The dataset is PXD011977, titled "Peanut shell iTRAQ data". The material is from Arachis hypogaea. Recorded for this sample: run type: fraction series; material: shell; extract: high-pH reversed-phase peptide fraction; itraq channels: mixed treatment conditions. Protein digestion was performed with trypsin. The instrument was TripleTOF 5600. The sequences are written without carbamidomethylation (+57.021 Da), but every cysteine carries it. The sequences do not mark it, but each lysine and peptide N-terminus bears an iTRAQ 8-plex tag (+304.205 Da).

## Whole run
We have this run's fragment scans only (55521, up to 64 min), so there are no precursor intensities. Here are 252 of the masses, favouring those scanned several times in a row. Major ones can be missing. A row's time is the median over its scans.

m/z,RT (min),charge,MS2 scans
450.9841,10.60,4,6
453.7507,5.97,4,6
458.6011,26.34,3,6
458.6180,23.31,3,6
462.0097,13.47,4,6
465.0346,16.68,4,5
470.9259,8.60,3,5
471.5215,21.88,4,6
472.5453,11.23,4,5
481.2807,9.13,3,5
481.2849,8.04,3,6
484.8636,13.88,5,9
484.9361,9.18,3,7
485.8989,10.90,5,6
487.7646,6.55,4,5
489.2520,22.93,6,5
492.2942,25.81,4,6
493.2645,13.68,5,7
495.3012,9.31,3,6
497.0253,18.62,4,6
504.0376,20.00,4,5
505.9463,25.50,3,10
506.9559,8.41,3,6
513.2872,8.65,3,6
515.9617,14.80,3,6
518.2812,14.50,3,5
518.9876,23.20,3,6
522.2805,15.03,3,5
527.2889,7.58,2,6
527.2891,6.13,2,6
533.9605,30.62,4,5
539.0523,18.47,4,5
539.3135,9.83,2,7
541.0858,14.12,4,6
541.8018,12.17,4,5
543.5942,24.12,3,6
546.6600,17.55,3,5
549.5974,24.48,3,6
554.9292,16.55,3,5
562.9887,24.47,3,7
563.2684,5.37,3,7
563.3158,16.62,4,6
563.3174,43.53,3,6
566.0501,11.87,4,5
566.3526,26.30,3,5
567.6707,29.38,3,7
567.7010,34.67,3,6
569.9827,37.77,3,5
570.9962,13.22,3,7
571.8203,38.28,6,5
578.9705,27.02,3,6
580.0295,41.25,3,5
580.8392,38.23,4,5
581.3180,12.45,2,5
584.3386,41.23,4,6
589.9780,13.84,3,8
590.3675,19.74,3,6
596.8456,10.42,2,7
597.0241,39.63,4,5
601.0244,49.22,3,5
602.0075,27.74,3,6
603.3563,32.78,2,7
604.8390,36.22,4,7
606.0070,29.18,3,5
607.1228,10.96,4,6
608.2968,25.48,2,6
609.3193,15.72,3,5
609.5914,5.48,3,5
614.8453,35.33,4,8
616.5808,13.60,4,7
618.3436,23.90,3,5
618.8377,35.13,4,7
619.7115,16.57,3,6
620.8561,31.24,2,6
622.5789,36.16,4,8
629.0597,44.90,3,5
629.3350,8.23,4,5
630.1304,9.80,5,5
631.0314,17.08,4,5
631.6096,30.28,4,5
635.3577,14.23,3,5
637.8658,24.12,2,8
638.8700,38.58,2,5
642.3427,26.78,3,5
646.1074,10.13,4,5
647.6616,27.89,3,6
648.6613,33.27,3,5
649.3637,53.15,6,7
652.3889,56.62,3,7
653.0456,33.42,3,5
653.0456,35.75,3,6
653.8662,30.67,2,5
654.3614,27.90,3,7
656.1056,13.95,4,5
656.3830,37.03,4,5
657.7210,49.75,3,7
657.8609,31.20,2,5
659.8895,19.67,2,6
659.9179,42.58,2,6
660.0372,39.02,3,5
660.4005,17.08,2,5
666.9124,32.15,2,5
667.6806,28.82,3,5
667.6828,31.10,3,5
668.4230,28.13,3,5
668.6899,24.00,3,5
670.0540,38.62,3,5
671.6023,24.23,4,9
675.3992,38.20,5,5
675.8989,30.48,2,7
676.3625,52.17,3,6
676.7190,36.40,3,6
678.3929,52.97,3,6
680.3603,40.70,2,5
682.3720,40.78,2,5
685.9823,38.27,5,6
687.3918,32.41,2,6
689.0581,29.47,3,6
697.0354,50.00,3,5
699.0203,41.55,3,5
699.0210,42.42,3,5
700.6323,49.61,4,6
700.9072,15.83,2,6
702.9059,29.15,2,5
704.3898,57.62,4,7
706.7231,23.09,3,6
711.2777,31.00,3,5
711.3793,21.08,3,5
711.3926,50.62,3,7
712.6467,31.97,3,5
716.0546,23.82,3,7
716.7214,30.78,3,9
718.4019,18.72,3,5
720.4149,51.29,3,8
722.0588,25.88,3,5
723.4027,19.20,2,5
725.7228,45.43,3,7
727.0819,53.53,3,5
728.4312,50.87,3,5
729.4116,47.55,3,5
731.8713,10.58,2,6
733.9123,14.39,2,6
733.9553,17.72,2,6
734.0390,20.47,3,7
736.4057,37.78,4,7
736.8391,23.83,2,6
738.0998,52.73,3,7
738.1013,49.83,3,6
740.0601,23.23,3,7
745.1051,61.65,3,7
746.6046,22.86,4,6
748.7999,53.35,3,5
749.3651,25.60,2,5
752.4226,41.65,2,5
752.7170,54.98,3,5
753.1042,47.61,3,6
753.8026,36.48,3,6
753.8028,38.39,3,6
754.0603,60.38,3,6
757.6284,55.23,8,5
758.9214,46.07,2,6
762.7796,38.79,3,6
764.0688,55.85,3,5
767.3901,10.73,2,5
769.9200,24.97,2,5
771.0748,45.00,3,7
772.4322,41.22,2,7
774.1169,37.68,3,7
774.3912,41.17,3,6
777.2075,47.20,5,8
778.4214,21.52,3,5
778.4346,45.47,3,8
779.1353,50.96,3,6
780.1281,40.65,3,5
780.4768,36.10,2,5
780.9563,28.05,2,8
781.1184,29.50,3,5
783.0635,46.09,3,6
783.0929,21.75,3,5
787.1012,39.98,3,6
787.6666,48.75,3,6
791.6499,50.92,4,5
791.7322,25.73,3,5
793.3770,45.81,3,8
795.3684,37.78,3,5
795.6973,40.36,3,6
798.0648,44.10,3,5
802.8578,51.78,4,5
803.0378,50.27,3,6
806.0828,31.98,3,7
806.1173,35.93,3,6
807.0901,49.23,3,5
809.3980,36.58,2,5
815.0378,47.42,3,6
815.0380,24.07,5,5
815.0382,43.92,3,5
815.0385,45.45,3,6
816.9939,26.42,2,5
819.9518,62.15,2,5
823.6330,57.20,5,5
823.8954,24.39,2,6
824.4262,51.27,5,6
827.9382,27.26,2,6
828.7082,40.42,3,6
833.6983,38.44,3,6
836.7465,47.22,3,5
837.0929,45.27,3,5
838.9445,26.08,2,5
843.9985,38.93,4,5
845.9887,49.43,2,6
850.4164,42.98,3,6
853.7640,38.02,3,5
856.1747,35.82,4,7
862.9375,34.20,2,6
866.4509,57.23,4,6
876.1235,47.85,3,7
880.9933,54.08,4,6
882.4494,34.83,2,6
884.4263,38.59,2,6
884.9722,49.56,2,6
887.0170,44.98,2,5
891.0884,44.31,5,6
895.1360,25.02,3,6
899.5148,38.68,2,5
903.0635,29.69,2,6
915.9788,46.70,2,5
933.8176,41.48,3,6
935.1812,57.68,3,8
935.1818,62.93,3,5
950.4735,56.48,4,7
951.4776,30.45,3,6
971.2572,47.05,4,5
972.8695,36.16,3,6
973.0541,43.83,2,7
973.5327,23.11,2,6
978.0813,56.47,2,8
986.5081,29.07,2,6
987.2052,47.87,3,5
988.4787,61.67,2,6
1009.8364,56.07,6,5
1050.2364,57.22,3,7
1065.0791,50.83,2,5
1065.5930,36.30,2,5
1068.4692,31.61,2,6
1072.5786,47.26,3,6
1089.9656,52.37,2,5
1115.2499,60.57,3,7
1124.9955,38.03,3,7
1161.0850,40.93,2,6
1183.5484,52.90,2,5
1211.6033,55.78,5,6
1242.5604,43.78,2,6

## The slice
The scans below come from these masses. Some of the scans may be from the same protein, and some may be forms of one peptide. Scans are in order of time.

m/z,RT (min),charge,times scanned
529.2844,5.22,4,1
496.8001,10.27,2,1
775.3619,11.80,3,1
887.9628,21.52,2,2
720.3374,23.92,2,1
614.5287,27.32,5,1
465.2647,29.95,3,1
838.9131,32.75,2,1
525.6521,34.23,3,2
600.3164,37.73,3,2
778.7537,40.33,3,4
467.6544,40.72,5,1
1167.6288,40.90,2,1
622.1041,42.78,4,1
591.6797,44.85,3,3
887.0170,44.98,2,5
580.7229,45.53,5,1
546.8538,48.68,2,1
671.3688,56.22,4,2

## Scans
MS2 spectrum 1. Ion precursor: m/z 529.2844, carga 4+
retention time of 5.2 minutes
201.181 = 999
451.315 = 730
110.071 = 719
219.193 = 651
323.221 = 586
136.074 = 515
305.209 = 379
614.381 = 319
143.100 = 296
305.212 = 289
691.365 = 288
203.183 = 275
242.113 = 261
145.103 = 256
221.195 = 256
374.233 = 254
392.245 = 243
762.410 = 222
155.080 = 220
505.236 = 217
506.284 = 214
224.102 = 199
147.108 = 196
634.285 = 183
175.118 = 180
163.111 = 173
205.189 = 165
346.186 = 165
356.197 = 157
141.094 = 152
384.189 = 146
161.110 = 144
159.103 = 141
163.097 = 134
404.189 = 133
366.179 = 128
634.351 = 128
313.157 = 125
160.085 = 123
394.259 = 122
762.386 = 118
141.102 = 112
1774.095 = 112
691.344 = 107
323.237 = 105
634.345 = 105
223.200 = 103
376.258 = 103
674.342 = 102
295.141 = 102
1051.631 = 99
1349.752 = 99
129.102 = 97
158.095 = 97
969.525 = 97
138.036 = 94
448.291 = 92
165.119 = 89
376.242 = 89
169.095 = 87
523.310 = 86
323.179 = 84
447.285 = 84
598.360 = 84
Top candidate: SNQGAPGSAAPGSNYK
ID confidence: high
Other candidates: none close
Protein: C3H1-type domain-containing protein (Ahy_A06g026645, A0A445CL62)
Ions assigned:
  136.074 Imm-Y
  224.102 internal-PGS-H2O
  242.113 internal-PGS
  305.212 cleaved tag
  356.197 y3-NH3 2+
  384.189 internal-PGSAA
  392.245 b1
  451.315 y1
  506.284 b2
  614.381 y2
  634.345 b3
  674.342 b4-NH3
  691.365 b4
  762.410 b5
  969.525 y6

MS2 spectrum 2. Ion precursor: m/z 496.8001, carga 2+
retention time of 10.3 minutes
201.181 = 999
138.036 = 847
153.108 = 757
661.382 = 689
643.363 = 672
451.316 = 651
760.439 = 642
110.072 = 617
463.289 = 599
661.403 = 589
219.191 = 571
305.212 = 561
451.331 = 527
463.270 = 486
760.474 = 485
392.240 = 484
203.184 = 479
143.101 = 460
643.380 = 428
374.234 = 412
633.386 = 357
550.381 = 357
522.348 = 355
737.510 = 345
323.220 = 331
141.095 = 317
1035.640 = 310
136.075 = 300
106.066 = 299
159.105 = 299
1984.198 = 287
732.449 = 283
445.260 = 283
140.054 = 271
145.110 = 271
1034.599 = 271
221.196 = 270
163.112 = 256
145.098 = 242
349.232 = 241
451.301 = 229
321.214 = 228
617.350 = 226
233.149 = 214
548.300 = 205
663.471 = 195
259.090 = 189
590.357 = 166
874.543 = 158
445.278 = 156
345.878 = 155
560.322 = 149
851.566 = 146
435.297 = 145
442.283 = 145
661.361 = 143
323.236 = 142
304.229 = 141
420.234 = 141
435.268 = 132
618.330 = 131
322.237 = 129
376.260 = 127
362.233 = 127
Top candidate: SAPTVIT
ID confidence: fairly high
Other candidates: none close
Protein: phosphoglucomutase (alpha-D-glucose-1,6-bisphosphate-dependent) (Ahy_A05g022320, A0A444Z2W0)
Ions assigned:
  233.149 y2
  305.212 cleaved tag
  392.240 b1
  445.278 b2-H2O
  463.289 b2
  633.386 a4
  643.380 b4-H2O
  661.382 b4
  732.449 a5
  760.439 b5

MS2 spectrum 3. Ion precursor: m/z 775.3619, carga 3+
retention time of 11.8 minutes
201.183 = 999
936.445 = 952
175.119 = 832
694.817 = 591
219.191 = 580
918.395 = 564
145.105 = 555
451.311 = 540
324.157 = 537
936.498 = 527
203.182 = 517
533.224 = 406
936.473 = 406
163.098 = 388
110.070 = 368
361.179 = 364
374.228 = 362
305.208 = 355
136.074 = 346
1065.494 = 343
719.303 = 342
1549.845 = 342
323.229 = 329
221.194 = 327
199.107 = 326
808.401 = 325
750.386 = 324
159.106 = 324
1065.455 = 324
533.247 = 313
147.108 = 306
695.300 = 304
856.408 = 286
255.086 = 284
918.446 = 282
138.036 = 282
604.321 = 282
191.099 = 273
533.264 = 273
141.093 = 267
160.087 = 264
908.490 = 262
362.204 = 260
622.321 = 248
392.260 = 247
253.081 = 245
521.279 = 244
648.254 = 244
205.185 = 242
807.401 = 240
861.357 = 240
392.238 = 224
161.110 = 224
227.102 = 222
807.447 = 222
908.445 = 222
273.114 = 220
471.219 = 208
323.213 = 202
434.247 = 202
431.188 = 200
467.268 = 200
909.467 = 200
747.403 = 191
Top candidate: SETQGEPPEFGAAADGDADR
ID confidence: high
Other candidates: none close
Protein: phosphoglucomutase (alpha-D-glucose-1,6-bisphosphate-dependent) (Ahy_A05g022320, A0A444Z2W0)
Ions assigned:
  175.119 y1
  273.114 y2-NH3
  305.208 cleaved tag
  361.179 y3
  392.238 b1
  431.188 y9 2+
  471.219 internal-PPEF
  521.279 b2
  533.224 y5
  604.321 b3-H2O
  622.321 b3
  648.254 y6
  694.817 y14 2+
  719.303 y7
  750.386 b4
  807.401 b5
  861.357 y9
  918.395 y10
  918.446 b6-H2O
  936.445 b6
  1065.455 y11

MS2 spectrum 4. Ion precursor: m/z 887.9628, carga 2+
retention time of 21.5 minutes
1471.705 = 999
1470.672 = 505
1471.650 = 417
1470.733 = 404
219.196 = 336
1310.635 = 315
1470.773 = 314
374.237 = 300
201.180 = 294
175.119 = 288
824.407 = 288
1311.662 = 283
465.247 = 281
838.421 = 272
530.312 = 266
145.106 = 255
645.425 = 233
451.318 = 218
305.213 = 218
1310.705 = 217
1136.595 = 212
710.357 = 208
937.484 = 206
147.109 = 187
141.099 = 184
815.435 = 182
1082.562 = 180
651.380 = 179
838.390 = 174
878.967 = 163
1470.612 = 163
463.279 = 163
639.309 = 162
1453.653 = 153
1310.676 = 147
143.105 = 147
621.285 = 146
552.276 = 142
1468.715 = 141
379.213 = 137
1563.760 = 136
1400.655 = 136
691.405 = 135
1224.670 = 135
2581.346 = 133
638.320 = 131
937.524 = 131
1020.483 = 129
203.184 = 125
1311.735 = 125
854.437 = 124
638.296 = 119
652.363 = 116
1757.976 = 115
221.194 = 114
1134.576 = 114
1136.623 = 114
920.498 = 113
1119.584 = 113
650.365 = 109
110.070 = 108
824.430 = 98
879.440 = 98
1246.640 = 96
Top candidate: CSSAQLSVMQGFR
ID confidence: fairly high
Other candidates: none close
Protein: Pectin acetylesterase (Ahy_A01g003776, A0A445ETU5)
Ions assigned:
  175.119 y1
  305.213 cleaved tag
  379.213 y3
  465.247 b1
  552.276 b2
  621.285 b3-H2O
  638.296 y5
  639.309 b3
  710.357 b4
  824.407 y7
  838.390 b5
  879.440 parent-NH3 2+
  937.484 y8
  1119.584 b8-H2O
  1136.595 y10
  1310.635 y12

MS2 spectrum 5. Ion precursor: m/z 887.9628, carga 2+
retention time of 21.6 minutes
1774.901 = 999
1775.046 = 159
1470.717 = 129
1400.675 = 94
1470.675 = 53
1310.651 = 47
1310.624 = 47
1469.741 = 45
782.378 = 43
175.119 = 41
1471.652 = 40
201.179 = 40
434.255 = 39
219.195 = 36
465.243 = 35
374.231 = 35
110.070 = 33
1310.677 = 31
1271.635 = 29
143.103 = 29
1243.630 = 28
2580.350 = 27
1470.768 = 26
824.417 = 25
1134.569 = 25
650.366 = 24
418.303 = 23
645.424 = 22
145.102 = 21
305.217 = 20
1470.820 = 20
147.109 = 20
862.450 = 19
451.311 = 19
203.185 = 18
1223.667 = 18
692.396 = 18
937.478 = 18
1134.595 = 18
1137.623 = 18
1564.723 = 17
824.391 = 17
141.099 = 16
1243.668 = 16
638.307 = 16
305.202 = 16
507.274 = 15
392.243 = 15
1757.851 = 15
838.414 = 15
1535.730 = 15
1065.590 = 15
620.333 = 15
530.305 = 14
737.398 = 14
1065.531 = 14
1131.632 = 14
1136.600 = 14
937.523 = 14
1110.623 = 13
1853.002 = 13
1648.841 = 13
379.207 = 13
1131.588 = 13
The same precursor as scan 4 and at about the same time. The peaks in common include scan 4's b1, y1, y3, y5, y7, y8, y10 and y12.
Top candidate: CSSAQLSVMQGFR
ID confidence: fairly high
Other candidates: none close
Protein: Pectin acetylesterase (Ahy_A01g003776, A0A445ETU5)
Ions assigned:
  175.119 y1
  379.207 y3
  465.243 b1
  507.274 y4
  638.307 y5
  824.417 y7
  838.414 b5
  937.478 y8
  1065.531 y9
  1136.600 y10
  1310.651 y12

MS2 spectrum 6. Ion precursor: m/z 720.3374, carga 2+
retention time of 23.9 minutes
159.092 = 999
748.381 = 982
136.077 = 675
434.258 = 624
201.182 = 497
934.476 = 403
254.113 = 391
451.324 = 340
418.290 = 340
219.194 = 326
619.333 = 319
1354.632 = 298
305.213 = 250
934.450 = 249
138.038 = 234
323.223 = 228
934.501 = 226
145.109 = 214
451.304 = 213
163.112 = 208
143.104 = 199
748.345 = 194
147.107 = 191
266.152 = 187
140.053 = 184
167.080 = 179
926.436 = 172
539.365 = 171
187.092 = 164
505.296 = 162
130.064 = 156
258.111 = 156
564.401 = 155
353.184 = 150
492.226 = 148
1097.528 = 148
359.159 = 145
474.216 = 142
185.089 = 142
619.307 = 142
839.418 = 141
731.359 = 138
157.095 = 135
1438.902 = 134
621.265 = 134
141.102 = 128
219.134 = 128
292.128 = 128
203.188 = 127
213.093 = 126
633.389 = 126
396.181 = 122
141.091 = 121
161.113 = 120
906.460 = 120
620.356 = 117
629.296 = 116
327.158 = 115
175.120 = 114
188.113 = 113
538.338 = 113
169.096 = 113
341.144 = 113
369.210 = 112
Top candidate: none found

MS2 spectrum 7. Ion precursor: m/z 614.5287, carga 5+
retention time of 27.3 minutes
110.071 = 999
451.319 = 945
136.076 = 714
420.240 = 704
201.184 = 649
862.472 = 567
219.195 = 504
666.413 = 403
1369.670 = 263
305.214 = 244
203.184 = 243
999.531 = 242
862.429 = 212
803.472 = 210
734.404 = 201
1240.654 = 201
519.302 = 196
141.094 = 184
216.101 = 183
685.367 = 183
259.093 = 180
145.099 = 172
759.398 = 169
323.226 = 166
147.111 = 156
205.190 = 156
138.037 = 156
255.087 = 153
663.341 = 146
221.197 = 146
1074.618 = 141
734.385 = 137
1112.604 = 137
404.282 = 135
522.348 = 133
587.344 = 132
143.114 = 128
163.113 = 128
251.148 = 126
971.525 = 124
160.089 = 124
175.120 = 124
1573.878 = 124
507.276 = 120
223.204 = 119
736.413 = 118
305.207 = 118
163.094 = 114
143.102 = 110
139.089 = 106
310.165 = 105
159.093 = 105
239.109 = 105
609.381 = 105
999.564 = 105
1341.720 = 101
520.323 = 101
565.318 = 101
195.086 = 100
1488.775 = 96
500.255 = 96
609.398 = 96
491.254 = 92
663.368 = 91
Top candidate: DVSGAQHIQEFYSQVVATHGSAK isolated at M+1
ID confidence: fairly high
Other candidates: none close
Protein: Pectin acetylesterase (Ahy_A01g003776, A0A445ETU5)
Ions assigned:
  110.071 Imm-H
  136.076 Imm-Y
  251.148 internal-HI
  305.214 cleaved tag
  420.240 b1
  451.319 y1
  491.254 b7-H2O 2+
  500.255 b7 2+
  519.302 b2
  522.348 y2
  587.344 y9 2+
  609.381 y3
  663.368 b4
  666.413 y4
  685.367 b10 2+
  734.404 b5
  803.472 y5
  862.472 b6
  971.525 a7
  999.531 b7
  1074.618 y8
  1112.604 b8
  1240.654 b9

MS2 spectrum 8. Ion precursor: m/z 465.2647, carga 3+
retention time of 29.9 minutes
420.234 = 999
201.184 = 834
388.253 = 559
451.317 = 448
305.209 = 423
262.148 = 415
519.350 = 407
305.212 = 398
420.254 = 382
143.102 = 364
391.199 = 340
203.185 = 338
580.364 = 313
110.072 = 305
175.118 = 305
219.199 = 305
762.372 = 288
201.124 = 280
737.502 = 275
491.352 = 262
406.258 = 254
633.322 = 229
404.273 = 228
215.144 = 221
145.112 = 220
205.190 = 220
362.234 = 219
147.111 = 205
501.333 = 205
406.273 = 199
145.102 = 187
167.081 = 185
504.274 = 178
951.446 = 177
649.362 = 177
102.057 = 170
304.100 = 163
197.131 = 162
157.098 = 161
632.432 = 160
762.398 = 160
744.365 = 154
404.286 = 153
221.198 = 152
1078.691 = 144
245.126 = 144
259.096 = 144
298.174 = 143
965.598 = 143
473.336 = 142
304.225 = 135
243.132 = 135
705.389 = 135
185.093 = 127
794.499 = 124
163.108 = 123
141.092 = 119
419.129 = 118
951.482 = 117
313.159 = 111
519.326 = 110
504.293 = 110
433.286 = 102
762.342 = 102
Top candidate: TLLEEIESR
ID confidence: high
Other candidates: none close
Protein: Conserved oligomeric Golgi complex subunit 3 (Ahy_A01g001763, A0A445EPF7)
Ions assigned:
  102.057 Imm-E
  175.118 y1
  245.126 y2-NH3
  262.148 y2
  305.212 cleaved tag
  391.199 y3
  406.258 b1
  491.352 a2
  501.333 b2-H2O
  504.274 y4
  519.350 b2
  632.432 b3
  633.322 y5
  744.365 y6-H2O
  762.372 y6

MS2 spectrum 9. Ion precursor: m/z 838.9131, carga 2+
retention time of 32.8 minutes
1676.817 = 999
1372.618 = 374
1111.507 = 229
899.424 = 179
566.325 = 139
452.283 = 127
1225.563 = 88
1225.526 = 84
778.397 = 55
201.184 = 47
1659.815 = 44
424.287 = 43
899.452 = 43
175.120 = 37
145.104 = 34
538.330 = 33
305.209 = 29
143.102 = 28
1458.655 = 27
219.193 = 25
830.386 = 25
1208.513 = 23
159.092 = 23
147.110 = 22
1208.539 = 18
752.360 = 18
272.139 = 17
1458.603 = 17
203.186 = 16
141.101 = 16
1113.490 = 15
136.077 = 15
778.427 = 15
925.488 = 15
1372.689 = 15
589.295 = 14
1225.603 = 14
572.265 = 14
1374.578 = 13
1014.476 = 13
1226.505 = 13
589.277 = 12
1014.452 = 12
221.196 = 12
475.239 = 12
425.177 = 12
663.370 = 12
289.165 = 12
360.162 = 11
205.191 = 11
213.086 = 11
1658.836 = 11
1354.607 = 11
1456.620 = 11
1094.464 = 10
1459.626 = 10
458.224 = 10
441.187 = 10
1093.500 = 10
Top candidate: FNPDFYNWNR
ID confidence: high
Other candidates: none close
Protein: Pectin acetylesterase (Ahy_A01g003776, A0A445ETU5)
Ions assigned:
  136.077 Imm-Y
  159.092 Imm-W
  175.120 y1
  272.139 y2-NH3
  289.165 y2
  424.287 a1
  452.283 b1
  458.224 y3-NH3
  475.239 y3
  538.330 a2
  566.325 b2
  572.265 y4-NH3
  589.277 y4
  663.370 b3
  752.360 y5
  778.397 b4
  830.386 parent-NH3 2+
  899.424 y6
  925.488 b5
  1014.452 y7
  1093.500 y8-H2O
  1094.464 y8-NH3
  1111.507 y8
  1208.513 y9-NH3
  1225.526 y9
  1676.817 parent

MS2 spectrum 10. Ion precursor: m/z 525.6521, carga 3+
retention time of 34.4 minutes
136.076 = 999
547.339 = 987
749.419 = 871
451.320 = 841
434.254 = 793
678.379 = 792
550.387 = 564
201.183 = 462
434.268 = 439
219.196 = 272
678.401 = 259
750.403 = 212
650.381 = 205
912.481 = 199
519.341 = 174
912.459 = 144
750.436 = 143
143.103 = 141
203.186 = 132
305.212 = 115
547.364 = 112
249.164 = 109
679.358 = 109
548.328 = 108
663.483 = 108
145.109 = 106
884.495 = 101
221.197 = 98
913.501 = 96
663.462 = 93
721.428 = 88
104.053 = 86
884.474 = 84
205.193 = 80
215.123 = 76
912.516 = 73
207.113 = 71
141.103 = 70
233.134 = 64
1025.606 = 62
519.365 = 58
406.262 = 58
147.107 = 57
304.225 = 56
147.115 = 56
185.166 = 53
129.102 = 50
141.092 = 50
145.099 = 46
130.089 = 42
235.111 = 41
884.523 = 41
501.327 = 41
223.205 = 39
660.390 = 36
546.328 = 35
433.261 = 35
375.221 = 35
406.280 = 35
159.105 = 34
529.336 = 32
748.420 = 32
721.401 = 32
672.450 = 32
Top candidate: ELMAYLVK
ID confidence: high
Other candidates: none close
Protein: phosphoglucomutase (alpha-D-glucose-1,6-bisphosphate-dependent) (Ahy_A05g022320, A0A444Z2W0)
Ions assigned:
  104.053 Imm-M
  136.076 Imm-Y
  305.212 cleaved tag
  406.262 a1
  434.254 b1
  451.320 y1
  519.341 a2
  529.336 b2-H2O
  547.339 b2
  550.387 y2
  650.381 a3
  663.462 y3
  678.379 b3
  749.419 b4
  912.481 b5

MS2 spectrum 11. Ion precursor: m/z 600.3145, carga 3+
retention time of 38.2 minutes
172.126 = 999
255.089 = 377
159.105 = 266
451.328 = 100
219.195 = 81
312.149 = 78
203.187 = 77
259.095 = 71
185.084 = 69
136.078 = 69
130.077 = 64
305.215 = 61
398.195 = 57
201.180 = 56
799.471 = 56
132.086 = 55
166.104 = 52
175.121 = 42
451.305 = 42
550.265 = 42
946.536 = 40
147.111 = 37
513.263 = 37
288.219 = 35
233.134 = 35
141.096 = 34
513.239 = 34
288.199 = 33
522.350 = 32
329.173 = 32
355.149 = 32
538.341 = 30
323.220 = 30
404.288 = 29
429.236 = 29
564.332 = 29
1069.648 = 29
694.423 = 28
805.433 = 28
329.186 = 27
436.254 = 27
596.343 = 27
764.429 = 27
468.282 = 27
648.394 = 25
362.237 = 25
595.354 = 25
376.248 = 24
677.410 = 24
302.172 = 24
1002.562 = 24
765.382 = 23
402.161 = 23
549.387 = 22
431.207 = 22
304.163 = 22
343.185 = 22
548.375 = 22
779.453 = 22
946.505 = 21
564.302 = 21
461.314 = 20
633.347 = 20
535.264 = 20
Top candidate: no confident match

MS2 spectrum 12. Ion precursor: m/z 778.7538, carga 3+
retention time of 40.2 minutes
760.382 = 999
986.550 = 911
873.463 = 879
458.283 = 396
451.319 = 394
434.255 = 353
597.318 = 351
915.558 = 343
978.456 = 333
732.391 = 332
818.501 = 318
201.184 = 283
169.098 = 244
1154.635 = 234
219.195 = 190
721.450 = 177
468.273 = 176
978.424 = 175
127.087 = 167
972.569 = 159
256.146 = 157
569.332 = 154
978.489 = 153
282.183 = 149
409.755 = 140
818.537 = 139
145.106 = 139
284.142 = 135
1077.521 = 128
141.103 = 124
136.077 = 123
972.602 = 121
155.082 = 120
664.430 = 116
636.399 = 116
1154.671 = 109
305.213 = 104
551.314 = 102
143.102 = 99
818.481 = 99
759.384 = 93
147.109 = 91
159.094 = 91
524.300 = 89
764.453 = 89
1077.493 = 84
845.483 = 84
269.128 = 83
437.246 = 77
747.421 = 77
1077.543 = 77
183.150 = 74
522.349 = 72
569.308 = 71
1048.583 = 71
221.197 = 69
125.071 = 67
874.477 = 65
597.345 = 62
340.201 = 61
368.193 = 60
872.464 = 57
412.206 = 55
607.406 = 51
Top candidate: YTYMDVPIPWQNAK
ID confidence: high
Other candidates: none close
Protein: Tyrosinase copper-binding domain-containing protein (Ahy_B03g063277, A0A444ZWV1)
Ions assigned:
  136.077 Imm-Y
  159.094 Imm-W
  305.213 cleaved tag
  451.319 y1
  468.273 b1
  522.349 y2
  524.300 y6 2+
  551.314 b2-H2O
  569.332 b2
  636.399 y3
  732.391 b3
  747.421 y4-NH3
  764.453 y4
  874.477 y12-H2O 2+
  978.456 b5
  1077.521 b6

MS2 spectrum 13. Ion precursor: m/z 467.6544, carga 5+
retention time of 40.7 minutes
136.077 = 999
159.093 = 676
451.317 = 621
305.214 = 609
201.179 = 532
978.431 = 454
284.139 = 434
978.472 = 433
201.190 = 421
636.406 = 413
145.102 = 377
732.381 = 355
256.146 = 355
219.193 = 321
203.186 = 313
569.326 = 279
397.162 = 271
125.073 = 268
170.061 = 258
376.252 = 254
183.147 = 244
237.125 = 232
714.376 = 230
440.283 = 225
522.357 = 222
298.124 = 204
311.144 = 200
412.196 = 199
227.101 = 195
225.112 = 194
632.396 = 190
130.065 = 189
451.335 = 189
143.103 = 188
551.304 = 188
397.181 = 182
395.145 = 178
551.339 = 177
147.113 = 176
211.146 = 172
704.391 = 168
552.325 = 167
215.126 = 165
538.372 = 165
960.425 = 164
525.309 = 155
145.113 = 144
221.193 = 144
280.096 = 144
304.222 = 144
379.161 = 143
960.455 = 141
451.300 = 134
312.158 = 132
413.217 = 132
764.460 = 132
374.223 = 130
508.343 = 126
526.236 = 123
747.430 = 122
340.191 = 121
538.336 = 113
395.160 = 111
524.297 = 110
The same neutral mass as scan 12, in a different charge state. The peaks in common include that scan's b2, b3, b5, y1, y2, y3, y4 and y6 2+.
Top candidate: YTYMDVPIPWQNAK
ID confidence: high
Other candidates: none close
Protein: Tyrosinase copper-binding domain-containing protein (Ahy_B03g063277, A0A444ZWV1)
Ions assigned:
  136.077 Imm-Y
  159.093 Imm-W
  305.214 cleaved tag
  312.158 internal-DVP
  374.223 y4-NH3 2+
  412.196 internal-PWQ
  440.283 a1
  451.317 y1
  522.357 y2
  524.297 y6 2+
  551.304 b2-H2O
  569.326 b2
  636.406 y3
  704.391 a3
  714.376 b3-H2O
  732.381 b3
  747.430 y4-NH3
  764.460 y4
  960.455 b5-H2O
  978.472 b5

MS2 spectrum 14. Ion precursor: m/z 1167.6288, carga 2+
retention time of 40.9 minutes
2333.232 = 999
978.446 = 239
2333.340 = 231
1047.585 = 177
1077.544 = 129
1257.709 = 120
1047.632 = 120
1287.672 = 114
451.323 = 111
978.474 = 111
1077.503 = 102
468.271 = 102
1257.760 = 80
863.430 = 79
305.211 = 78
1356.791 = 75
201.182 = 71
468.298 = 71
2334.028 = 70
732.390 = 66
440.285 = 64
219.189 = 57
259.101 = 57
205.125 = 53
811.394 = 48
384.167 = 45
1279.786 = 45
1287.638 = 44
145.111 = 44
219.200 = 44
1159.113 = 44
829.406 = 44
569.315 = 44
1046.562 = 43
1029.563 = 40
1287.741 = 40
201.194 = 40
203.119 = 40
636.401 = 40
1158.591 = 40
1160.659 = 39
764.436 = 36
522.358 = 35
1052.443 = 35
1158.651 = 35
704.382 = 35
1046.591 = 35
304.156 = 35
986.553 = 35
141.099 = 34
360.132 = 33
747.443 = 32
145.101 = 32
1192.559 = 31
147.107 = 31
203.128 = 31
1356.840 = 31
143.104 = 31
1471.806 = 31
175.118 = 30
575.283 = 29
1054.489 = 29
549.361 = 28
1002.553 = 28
The same neutral mass as scan 12, in a different charge state. The peaks in common include that scan's b1, b3, b5, b6, y1, y2 and y3.
Top candidate: YTYMDVPIPWQNAK
ID confidence: high
Other candidates: none close
Protein: Tyrosinase copper-binding domain-containing protein (Ahy_B03g063277, A0A444ZWV1)
Ions assigned:
  305.211 cleaved tag
  440.285 a1
  451.323 y1
  468.271 b1
  522.358 y2
  569.315 b2
  636.401 y3
  704.382 a3
  732.390 b3
  747.443 y4-NH3
  863.430 b4
  978.446 b5
  1047.585 y6
  1077.503 b6
  1159.113 parent-NH3 2+
  1160.659 y7
  1257.709 y8
  1287.672 b8
  1356.791 y9
  1471.806 y10

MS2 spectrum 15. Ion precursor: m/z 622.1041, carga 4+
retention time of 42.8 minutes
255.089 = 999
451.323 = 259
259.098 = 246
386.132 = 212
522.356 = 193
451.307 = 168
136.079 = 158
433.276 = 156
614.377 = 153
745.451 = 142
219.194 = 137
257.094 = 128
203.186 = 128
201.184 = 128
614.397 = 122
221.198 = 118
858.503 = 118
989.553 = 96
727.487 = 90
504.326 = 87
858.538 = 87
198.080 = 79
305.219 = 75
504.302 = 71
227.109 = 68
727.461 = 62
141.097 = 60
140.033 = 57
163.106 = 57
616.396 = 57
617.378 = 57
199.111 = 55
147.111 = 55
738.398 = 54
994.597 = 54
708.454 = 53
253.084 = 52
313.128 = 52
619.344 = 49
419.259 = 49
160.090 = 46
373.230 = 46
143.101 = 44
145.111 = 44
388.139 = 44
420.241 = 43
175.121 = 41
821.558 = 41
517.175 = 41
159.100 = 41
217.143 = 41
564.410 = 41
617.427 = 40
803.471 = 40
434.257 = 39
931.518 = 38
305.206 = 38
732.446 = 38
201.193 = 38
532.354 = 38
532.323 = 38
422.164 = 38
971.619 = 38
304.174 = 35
Top candidate: QALQLLQDNYPEFVAK
ID confidence: high
Other candidates: none close
Protein: Patellin-3 (Ahy_A03g015856, A0A445E1H1)
Ions assigned:
  433.276 b1
  451.323 y1
  504.302 b2
  522.356 y2
  745.451 b4
  858.538 b5
  971.619 b6
  994.597 y6

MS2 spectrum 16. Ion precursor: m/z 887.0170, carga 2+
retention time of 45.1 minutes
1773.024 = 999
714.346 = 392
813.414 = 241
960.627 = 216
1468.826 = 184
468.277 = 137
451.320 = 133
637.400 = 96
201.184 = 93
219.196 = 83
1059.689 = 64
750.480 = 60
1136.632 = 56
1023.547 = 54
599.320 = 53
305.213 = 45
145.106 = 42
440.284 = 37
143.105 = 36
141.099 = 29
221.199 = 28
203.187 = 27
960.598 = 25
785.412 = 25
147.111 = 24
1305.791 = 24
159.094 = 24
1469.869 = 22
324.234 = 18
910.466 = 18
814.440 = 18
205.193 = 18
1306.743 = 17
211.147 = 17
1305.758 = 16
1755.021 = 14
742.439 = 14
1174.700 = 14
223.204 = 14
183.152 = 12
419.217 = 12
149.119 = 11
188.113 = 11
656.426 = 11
Top candidate: YMDVPILWK
ID confidence: high
Other candidates: none close
Protein: a variant or close relative of Tyrosinase copper-binding domain-containing protein (Ahy_B03g063277, A0A444ZWV1)
Ions assigned:
  159.094 Imm-W
  305.213 cleaved tag
  440.284 a1
  451.320 y1
  468.277 b1
  599.320 b2
  637.400 y2
  714.346 b3
  750.480 y3
  813.414 b4
  910.466 b5
  960.627 y5
  1023.547 b6
  1059.689 y6
  1136.632 b7
  1305.758 y8
  1773.024 parent

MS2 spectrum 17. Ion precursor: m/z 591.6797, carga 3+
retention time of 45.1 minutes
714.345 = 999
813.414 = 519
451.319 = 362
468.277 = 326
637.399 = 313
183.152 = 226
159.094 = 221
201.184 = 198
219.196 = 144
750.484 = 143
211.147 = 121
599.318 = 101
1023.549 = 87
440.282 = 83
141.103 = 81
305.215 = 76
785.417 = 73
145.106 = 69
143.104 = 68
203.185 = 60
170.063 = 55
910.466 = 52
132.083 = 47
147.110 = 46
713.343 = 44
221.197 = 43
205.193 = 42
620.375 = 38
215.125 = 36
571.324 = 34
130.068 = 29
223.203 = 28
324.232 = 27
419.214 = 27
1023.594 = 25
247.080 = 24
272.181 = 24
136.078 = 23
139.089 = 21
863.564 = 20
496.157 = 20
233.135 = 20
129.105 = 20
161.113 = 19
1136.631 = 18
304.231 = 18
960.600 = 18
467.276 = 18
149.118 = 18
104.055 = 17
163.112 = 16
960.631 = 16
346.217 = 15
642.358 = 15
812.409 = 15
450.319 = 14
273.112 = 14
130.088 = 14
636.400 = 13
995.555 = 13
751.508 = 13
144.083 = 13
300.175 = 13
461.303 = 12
Same neutral mass as scan 16, at another charge and at about the same time. Shared peaks include that scan's b3, b4, b5, b6, b7, y1, y2 and y3.
Top candidate: YMDVPILWK
ID confidence: high
Other candidates: none close
Protein: a variant or close relative of Tyrosinase copper-binding domain-containing protein (Ahy_B03g063277, A0A444ZWV1)
Ions assigned:
  104.055 Imm-M
  136.078 Imm-Y
  159.094 Imm-W
  305.215 cleaved tag
  324.232 internal-PIL
  440.282 a1
  451.319 y1
  468.277 b1
  571.324 a2
  599.318 b2
  620.375 y2-NH3
  637.399 y2
  714.345 b3
  750.484 y3
  785.417 a4
  813.414 b4
  863.564 y4
  910.466 b5
  995.555 a6
  1023.549 b6
  1136.631 b7

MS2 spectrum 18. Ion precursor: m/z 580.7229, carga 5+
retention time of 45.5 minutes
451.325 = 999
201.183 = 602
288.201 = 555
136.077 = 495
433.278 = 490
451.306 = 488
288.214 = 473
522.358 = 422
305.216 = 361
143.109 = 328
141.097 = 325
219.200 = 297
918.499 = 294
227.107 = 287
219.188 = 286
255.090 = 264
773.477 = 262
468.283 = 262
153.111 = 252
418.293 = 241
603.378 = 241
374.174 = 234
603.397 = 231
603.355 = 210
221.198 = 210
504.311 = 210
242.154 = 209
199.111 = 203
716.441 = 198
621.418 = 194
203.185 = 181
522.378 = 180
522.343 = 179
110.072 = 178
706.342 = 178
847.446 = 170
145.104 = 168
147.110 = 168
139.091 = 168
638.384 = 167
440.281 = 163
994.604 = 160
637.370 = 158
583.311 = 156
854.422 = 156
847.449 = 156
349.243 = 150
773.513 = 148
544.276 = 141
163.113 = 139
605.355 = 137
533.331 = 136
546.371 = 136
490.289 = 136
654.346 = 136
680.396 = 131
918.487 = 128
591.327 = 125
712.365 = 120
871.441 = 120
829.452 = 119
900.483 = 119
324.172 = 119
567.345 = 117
Relative to scan 15, the neutral mass is about 414.19 Da heavier. Recurring here: scan 15's b1, b2, y1, y2 and y6.
Top candidate: QATNQALQLLQDNYPEFVAK
ID confidence: fairly high
Other candidates: none close
Protein: Patellin-3 (Ahy_A03g015856, A0A445E1H1)
Ions assigned:
  136.077 Imm-Y
  305.216 cleaved tag
  374.174 internal-PEF
  433.278 b1
  451.325 y1
  504.311 b2
  522.358 y2
  544.276 internal-PEFVA
  605.355 b3
  621.418 y3
  829.452 b5-H2O
  847.449 b5
  900.483 b6-H2O
  918.499 b6
  994.604 y6

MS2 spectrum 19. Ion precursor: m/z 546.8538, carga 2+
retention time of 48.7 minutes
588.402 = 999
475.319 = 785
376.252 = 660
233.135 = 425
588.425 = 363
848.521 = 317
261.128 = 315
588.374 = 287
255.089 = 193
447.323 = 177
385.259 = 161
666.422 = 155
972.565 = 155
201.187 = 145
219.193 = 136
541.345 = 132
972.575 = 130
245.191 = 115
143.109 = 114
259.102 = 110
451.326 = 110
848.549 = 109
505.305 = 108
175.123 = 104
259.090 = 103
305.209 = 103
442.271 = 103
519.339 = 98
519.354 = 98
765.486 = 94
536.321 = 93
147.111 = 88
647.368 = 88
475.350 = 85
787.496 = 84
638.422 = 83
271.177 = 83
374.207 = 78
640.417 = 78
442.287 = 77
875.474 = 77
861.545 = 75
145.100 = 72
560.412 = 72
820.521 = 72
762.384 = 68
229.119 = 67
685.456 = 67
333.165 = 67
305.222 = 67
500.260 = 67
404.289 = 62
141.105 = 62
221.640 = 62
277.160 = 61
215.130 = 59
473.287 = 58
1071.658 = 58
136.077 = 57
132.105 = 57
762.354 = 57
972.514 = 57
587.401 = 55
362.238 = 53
Top candidate: AVIPYLI
ID confidence: low
Other candidates: AVIPYIL (low)
Protein: 3-oxo-5-alpha-steroid 4-dehydrogenase C-terminal domain-containing protein (Ahy_B08g089629, A0A444XYG6)
Ions assigned for the leading candidate:
  136.077 Imm-Y
  374.207 internal-IPY
  376.252 b1
  447.323 a2
  475.319 b2
  505.305 y4
  560.412 a3
  588.402 b3
  685.456 b4
  820.521 a5
  848.521 b5

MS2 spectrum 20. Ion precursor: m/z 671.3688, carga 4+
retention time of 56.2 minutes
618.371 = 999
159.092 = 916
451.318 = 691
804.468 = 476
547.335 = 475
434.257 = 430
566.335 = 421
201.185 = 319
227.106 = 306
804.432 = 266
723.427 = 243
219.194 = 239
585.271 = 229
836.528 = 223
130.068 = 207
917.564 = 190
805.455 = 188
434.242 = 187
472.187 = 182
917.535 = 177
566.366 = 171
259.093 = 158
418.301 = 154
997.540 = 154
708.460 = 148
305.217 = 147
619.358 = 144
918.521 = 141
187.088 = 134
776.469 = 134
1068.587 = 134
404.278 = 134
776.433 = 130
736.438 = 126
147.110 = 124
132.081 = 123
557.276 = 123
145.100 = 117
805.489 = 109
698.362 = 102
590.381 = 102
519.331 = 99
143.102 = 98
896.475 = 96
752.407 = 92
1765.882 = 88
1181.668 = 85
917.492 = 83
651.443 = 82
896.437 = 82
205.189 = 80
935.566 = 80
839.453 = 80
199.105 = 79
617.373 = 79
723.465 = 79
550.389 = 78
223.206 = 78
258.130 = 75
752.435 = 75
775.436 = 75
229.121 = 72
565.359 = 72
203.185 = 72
Top candidate: EIAWIPEMNLLATGSWDK
ID confidence: high
Other candidates: none close
Protein: Protein RAE1 (Ahy_B09g094649, A0A444XBW7)
Ions assigned:
  159.092 Imm-W
  434.257 b1
  451.318 y1
  472.187 internal-PEMN
  547.335 b2
  566.335 y2
  585.271 internal-PEMNL
  590.381 a3
  618.371 b3
  752.435 y3
  804.468 b4
  839.453 y4
  896.475 y5
  917.535 b5
  997.540 y6
  1181.668 y8
  1765.882 y13

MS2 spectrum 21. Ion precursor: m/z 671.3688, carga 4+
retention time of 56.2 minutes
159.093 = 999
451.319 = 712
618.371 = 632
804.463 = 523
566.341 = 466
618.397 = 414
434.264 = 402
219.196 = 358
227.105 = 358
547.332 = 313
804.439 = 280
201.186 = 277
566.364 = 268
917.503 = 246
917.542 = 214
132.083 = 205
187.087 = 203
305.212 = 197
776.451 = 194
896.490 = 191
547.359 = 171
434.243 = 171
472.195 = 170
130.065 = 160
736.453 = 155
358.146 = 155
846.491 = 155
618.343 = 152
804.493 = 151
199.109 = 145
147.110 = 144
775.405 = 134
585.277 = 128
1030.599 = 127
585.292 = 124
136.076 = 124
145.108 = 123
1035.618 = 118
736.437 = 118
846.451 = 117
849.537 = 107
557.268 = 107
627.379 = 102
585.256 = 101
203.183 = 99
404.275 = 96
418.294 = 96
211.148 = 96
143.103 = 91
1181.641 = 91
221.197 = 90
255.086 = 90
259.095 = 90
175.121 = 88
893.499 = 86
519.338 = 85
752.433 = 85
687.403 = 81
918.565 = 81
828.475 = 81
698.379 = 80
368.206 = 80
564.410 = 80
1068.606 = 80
The same precursor as scan 20 and at about the same time. The peaks in common include scan 20's b2, b3, b4, b5, y1, y2, y3 and y5.
Top candidate: EIAWIPEMNLLATGSWDK
ID confidence: high
Other candidates: none close
Protein: Protein RAE1 (Ahy_B09g094649, A0A444XBW7)
Ions assigned:
  159.093 Imm-W
  305.212 cleaved tag
  358.146 internal-PEM
  368.206 y3-NH3 2+
  451.319 y1
  519.338 a2
  547.332 b2
  566.341 y2
  618.371 b3
  752.433 y3
  804.463 b4
  896.490 y5
  917.542 b5
  1181.641 y8
Probable second peptide in the scan: VNAEGAALQGSGWVWLGLDK/4 at m/z 670.63, with y4 736.453, y5 849.537, b7 917.503, y6 1035.618

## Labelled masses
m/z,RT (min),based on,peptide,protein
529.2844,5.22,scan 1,SNQGAPGSAAPGSNYK,C3H1-type domain-containing protein (A0A445CL62)
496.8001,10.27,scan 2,SAPTVIT,"phosphoglucomutase (alpha-D-glucose-1,6-bisphosphate-dependent) (A0A444Z2W0)"
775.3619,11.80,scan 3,SETQGEPPEFGAAADGDADR,"phosphoglucomutase (alpha-D-glucose-1,6-bisphosphate-dependent) (A0A444Z2W0)"
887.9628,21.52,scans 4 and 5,CSSAQLSVMQGFR,Pectin acetylesterase (A0A445ETU5)
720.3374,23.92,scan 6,not assigned,-
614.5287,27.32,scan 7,DVSGAQHIQEFYSQVVATHGSAK isolated at M+1,Pectin acetylesterase (A0A445ETU5)
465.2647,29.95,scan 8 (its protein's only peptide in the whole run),TLLEEIESR,Conserved oligomeric Golgi complex subunit 3 (A0A445EPF7) (rests on one peptide)
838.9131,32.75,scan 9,FNPDFYNWNR,Pectin acetylesterase (A0A445ETU5)
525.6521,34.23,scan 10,ELMAYLVK,"phosphoglucomutase (alpha-D-glucose-1,6-bisphosphate-dependent) (A0A444Z2W0)"
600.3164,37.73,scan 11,not assigned,-
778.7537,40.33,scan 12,YTYMDVPIPWQNAK,Tyrosinase copper-binding domain-containing protein (A0A444ZWV1)
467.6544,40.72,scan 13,YTYMDVPIPWQNAK,Tyrosinase copper-binding domain-containing protein (A0A444ZWV1)
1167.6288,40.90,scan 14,YTYMDVPIPWQNAK,Tyrosinase copper-binding domain-containing protein (A0A444ZWV1)
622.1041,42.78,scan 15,QALQLLQDNYPEFVAK,Patellin-3 (A0A445E1H1)
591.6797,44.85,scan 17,YMDVPILWK,a variant or close relative of Tyrosinase copper-binding domain-containing protein (A0A444ZWV1)
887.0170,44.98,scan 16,YMDVPILWK,a variant or close relative of Tyrosinase copper-binding domain-containing protein (A0A444ZWV1)
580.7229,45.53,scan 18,QATNQALQLLQDNYPEFVAK,Patellin-3 (A0A445E1H1)
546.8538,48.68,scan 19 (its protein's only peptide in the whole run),AVIPYLI (I or L uncertain),3-oxo-5-alpha-steroid 4-dehydrogenase C-terminal domain-containing protein (A0A444XYG6) (rests on one peptide)
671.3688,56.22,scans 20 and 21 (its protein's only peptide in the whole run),EIAWIPEMNLLATGSWDK,Protein RAE1 (A0A444XBW7) (rests on one peptide)

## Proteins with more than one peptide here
- Scans 2, 3 and 10: 3 peptides of phosphoglucomutase (alpha-D-glucose-1,6-bisphosphate-dependent) (Ahy_A05g022320, A0A444Z2W0). These scans cover residues 286-305, 459-466 and 576-582 of its 582 residues.
- Scans 4, 5, 7 and 9: 3 peptides of Pectin acetylesterase (Ahy_A01g003776, A0A445ETU5). These scans cover residues 177-186, 279-301 and 367-379 of its 466 residues.
- Scans 12, 13, 14, 16 and 17: 2 peptides of Tyrosinase copper-binding domain-containing protein (Ahy_B03g063277, A0A444ZWV1) or of its close relatives.
- Scans 15 and 18: 2 peptides of Patellin-3 (Ahy_A03g015856, A0A445E1H1). These scans cover residues 429-448 of its 622 residues.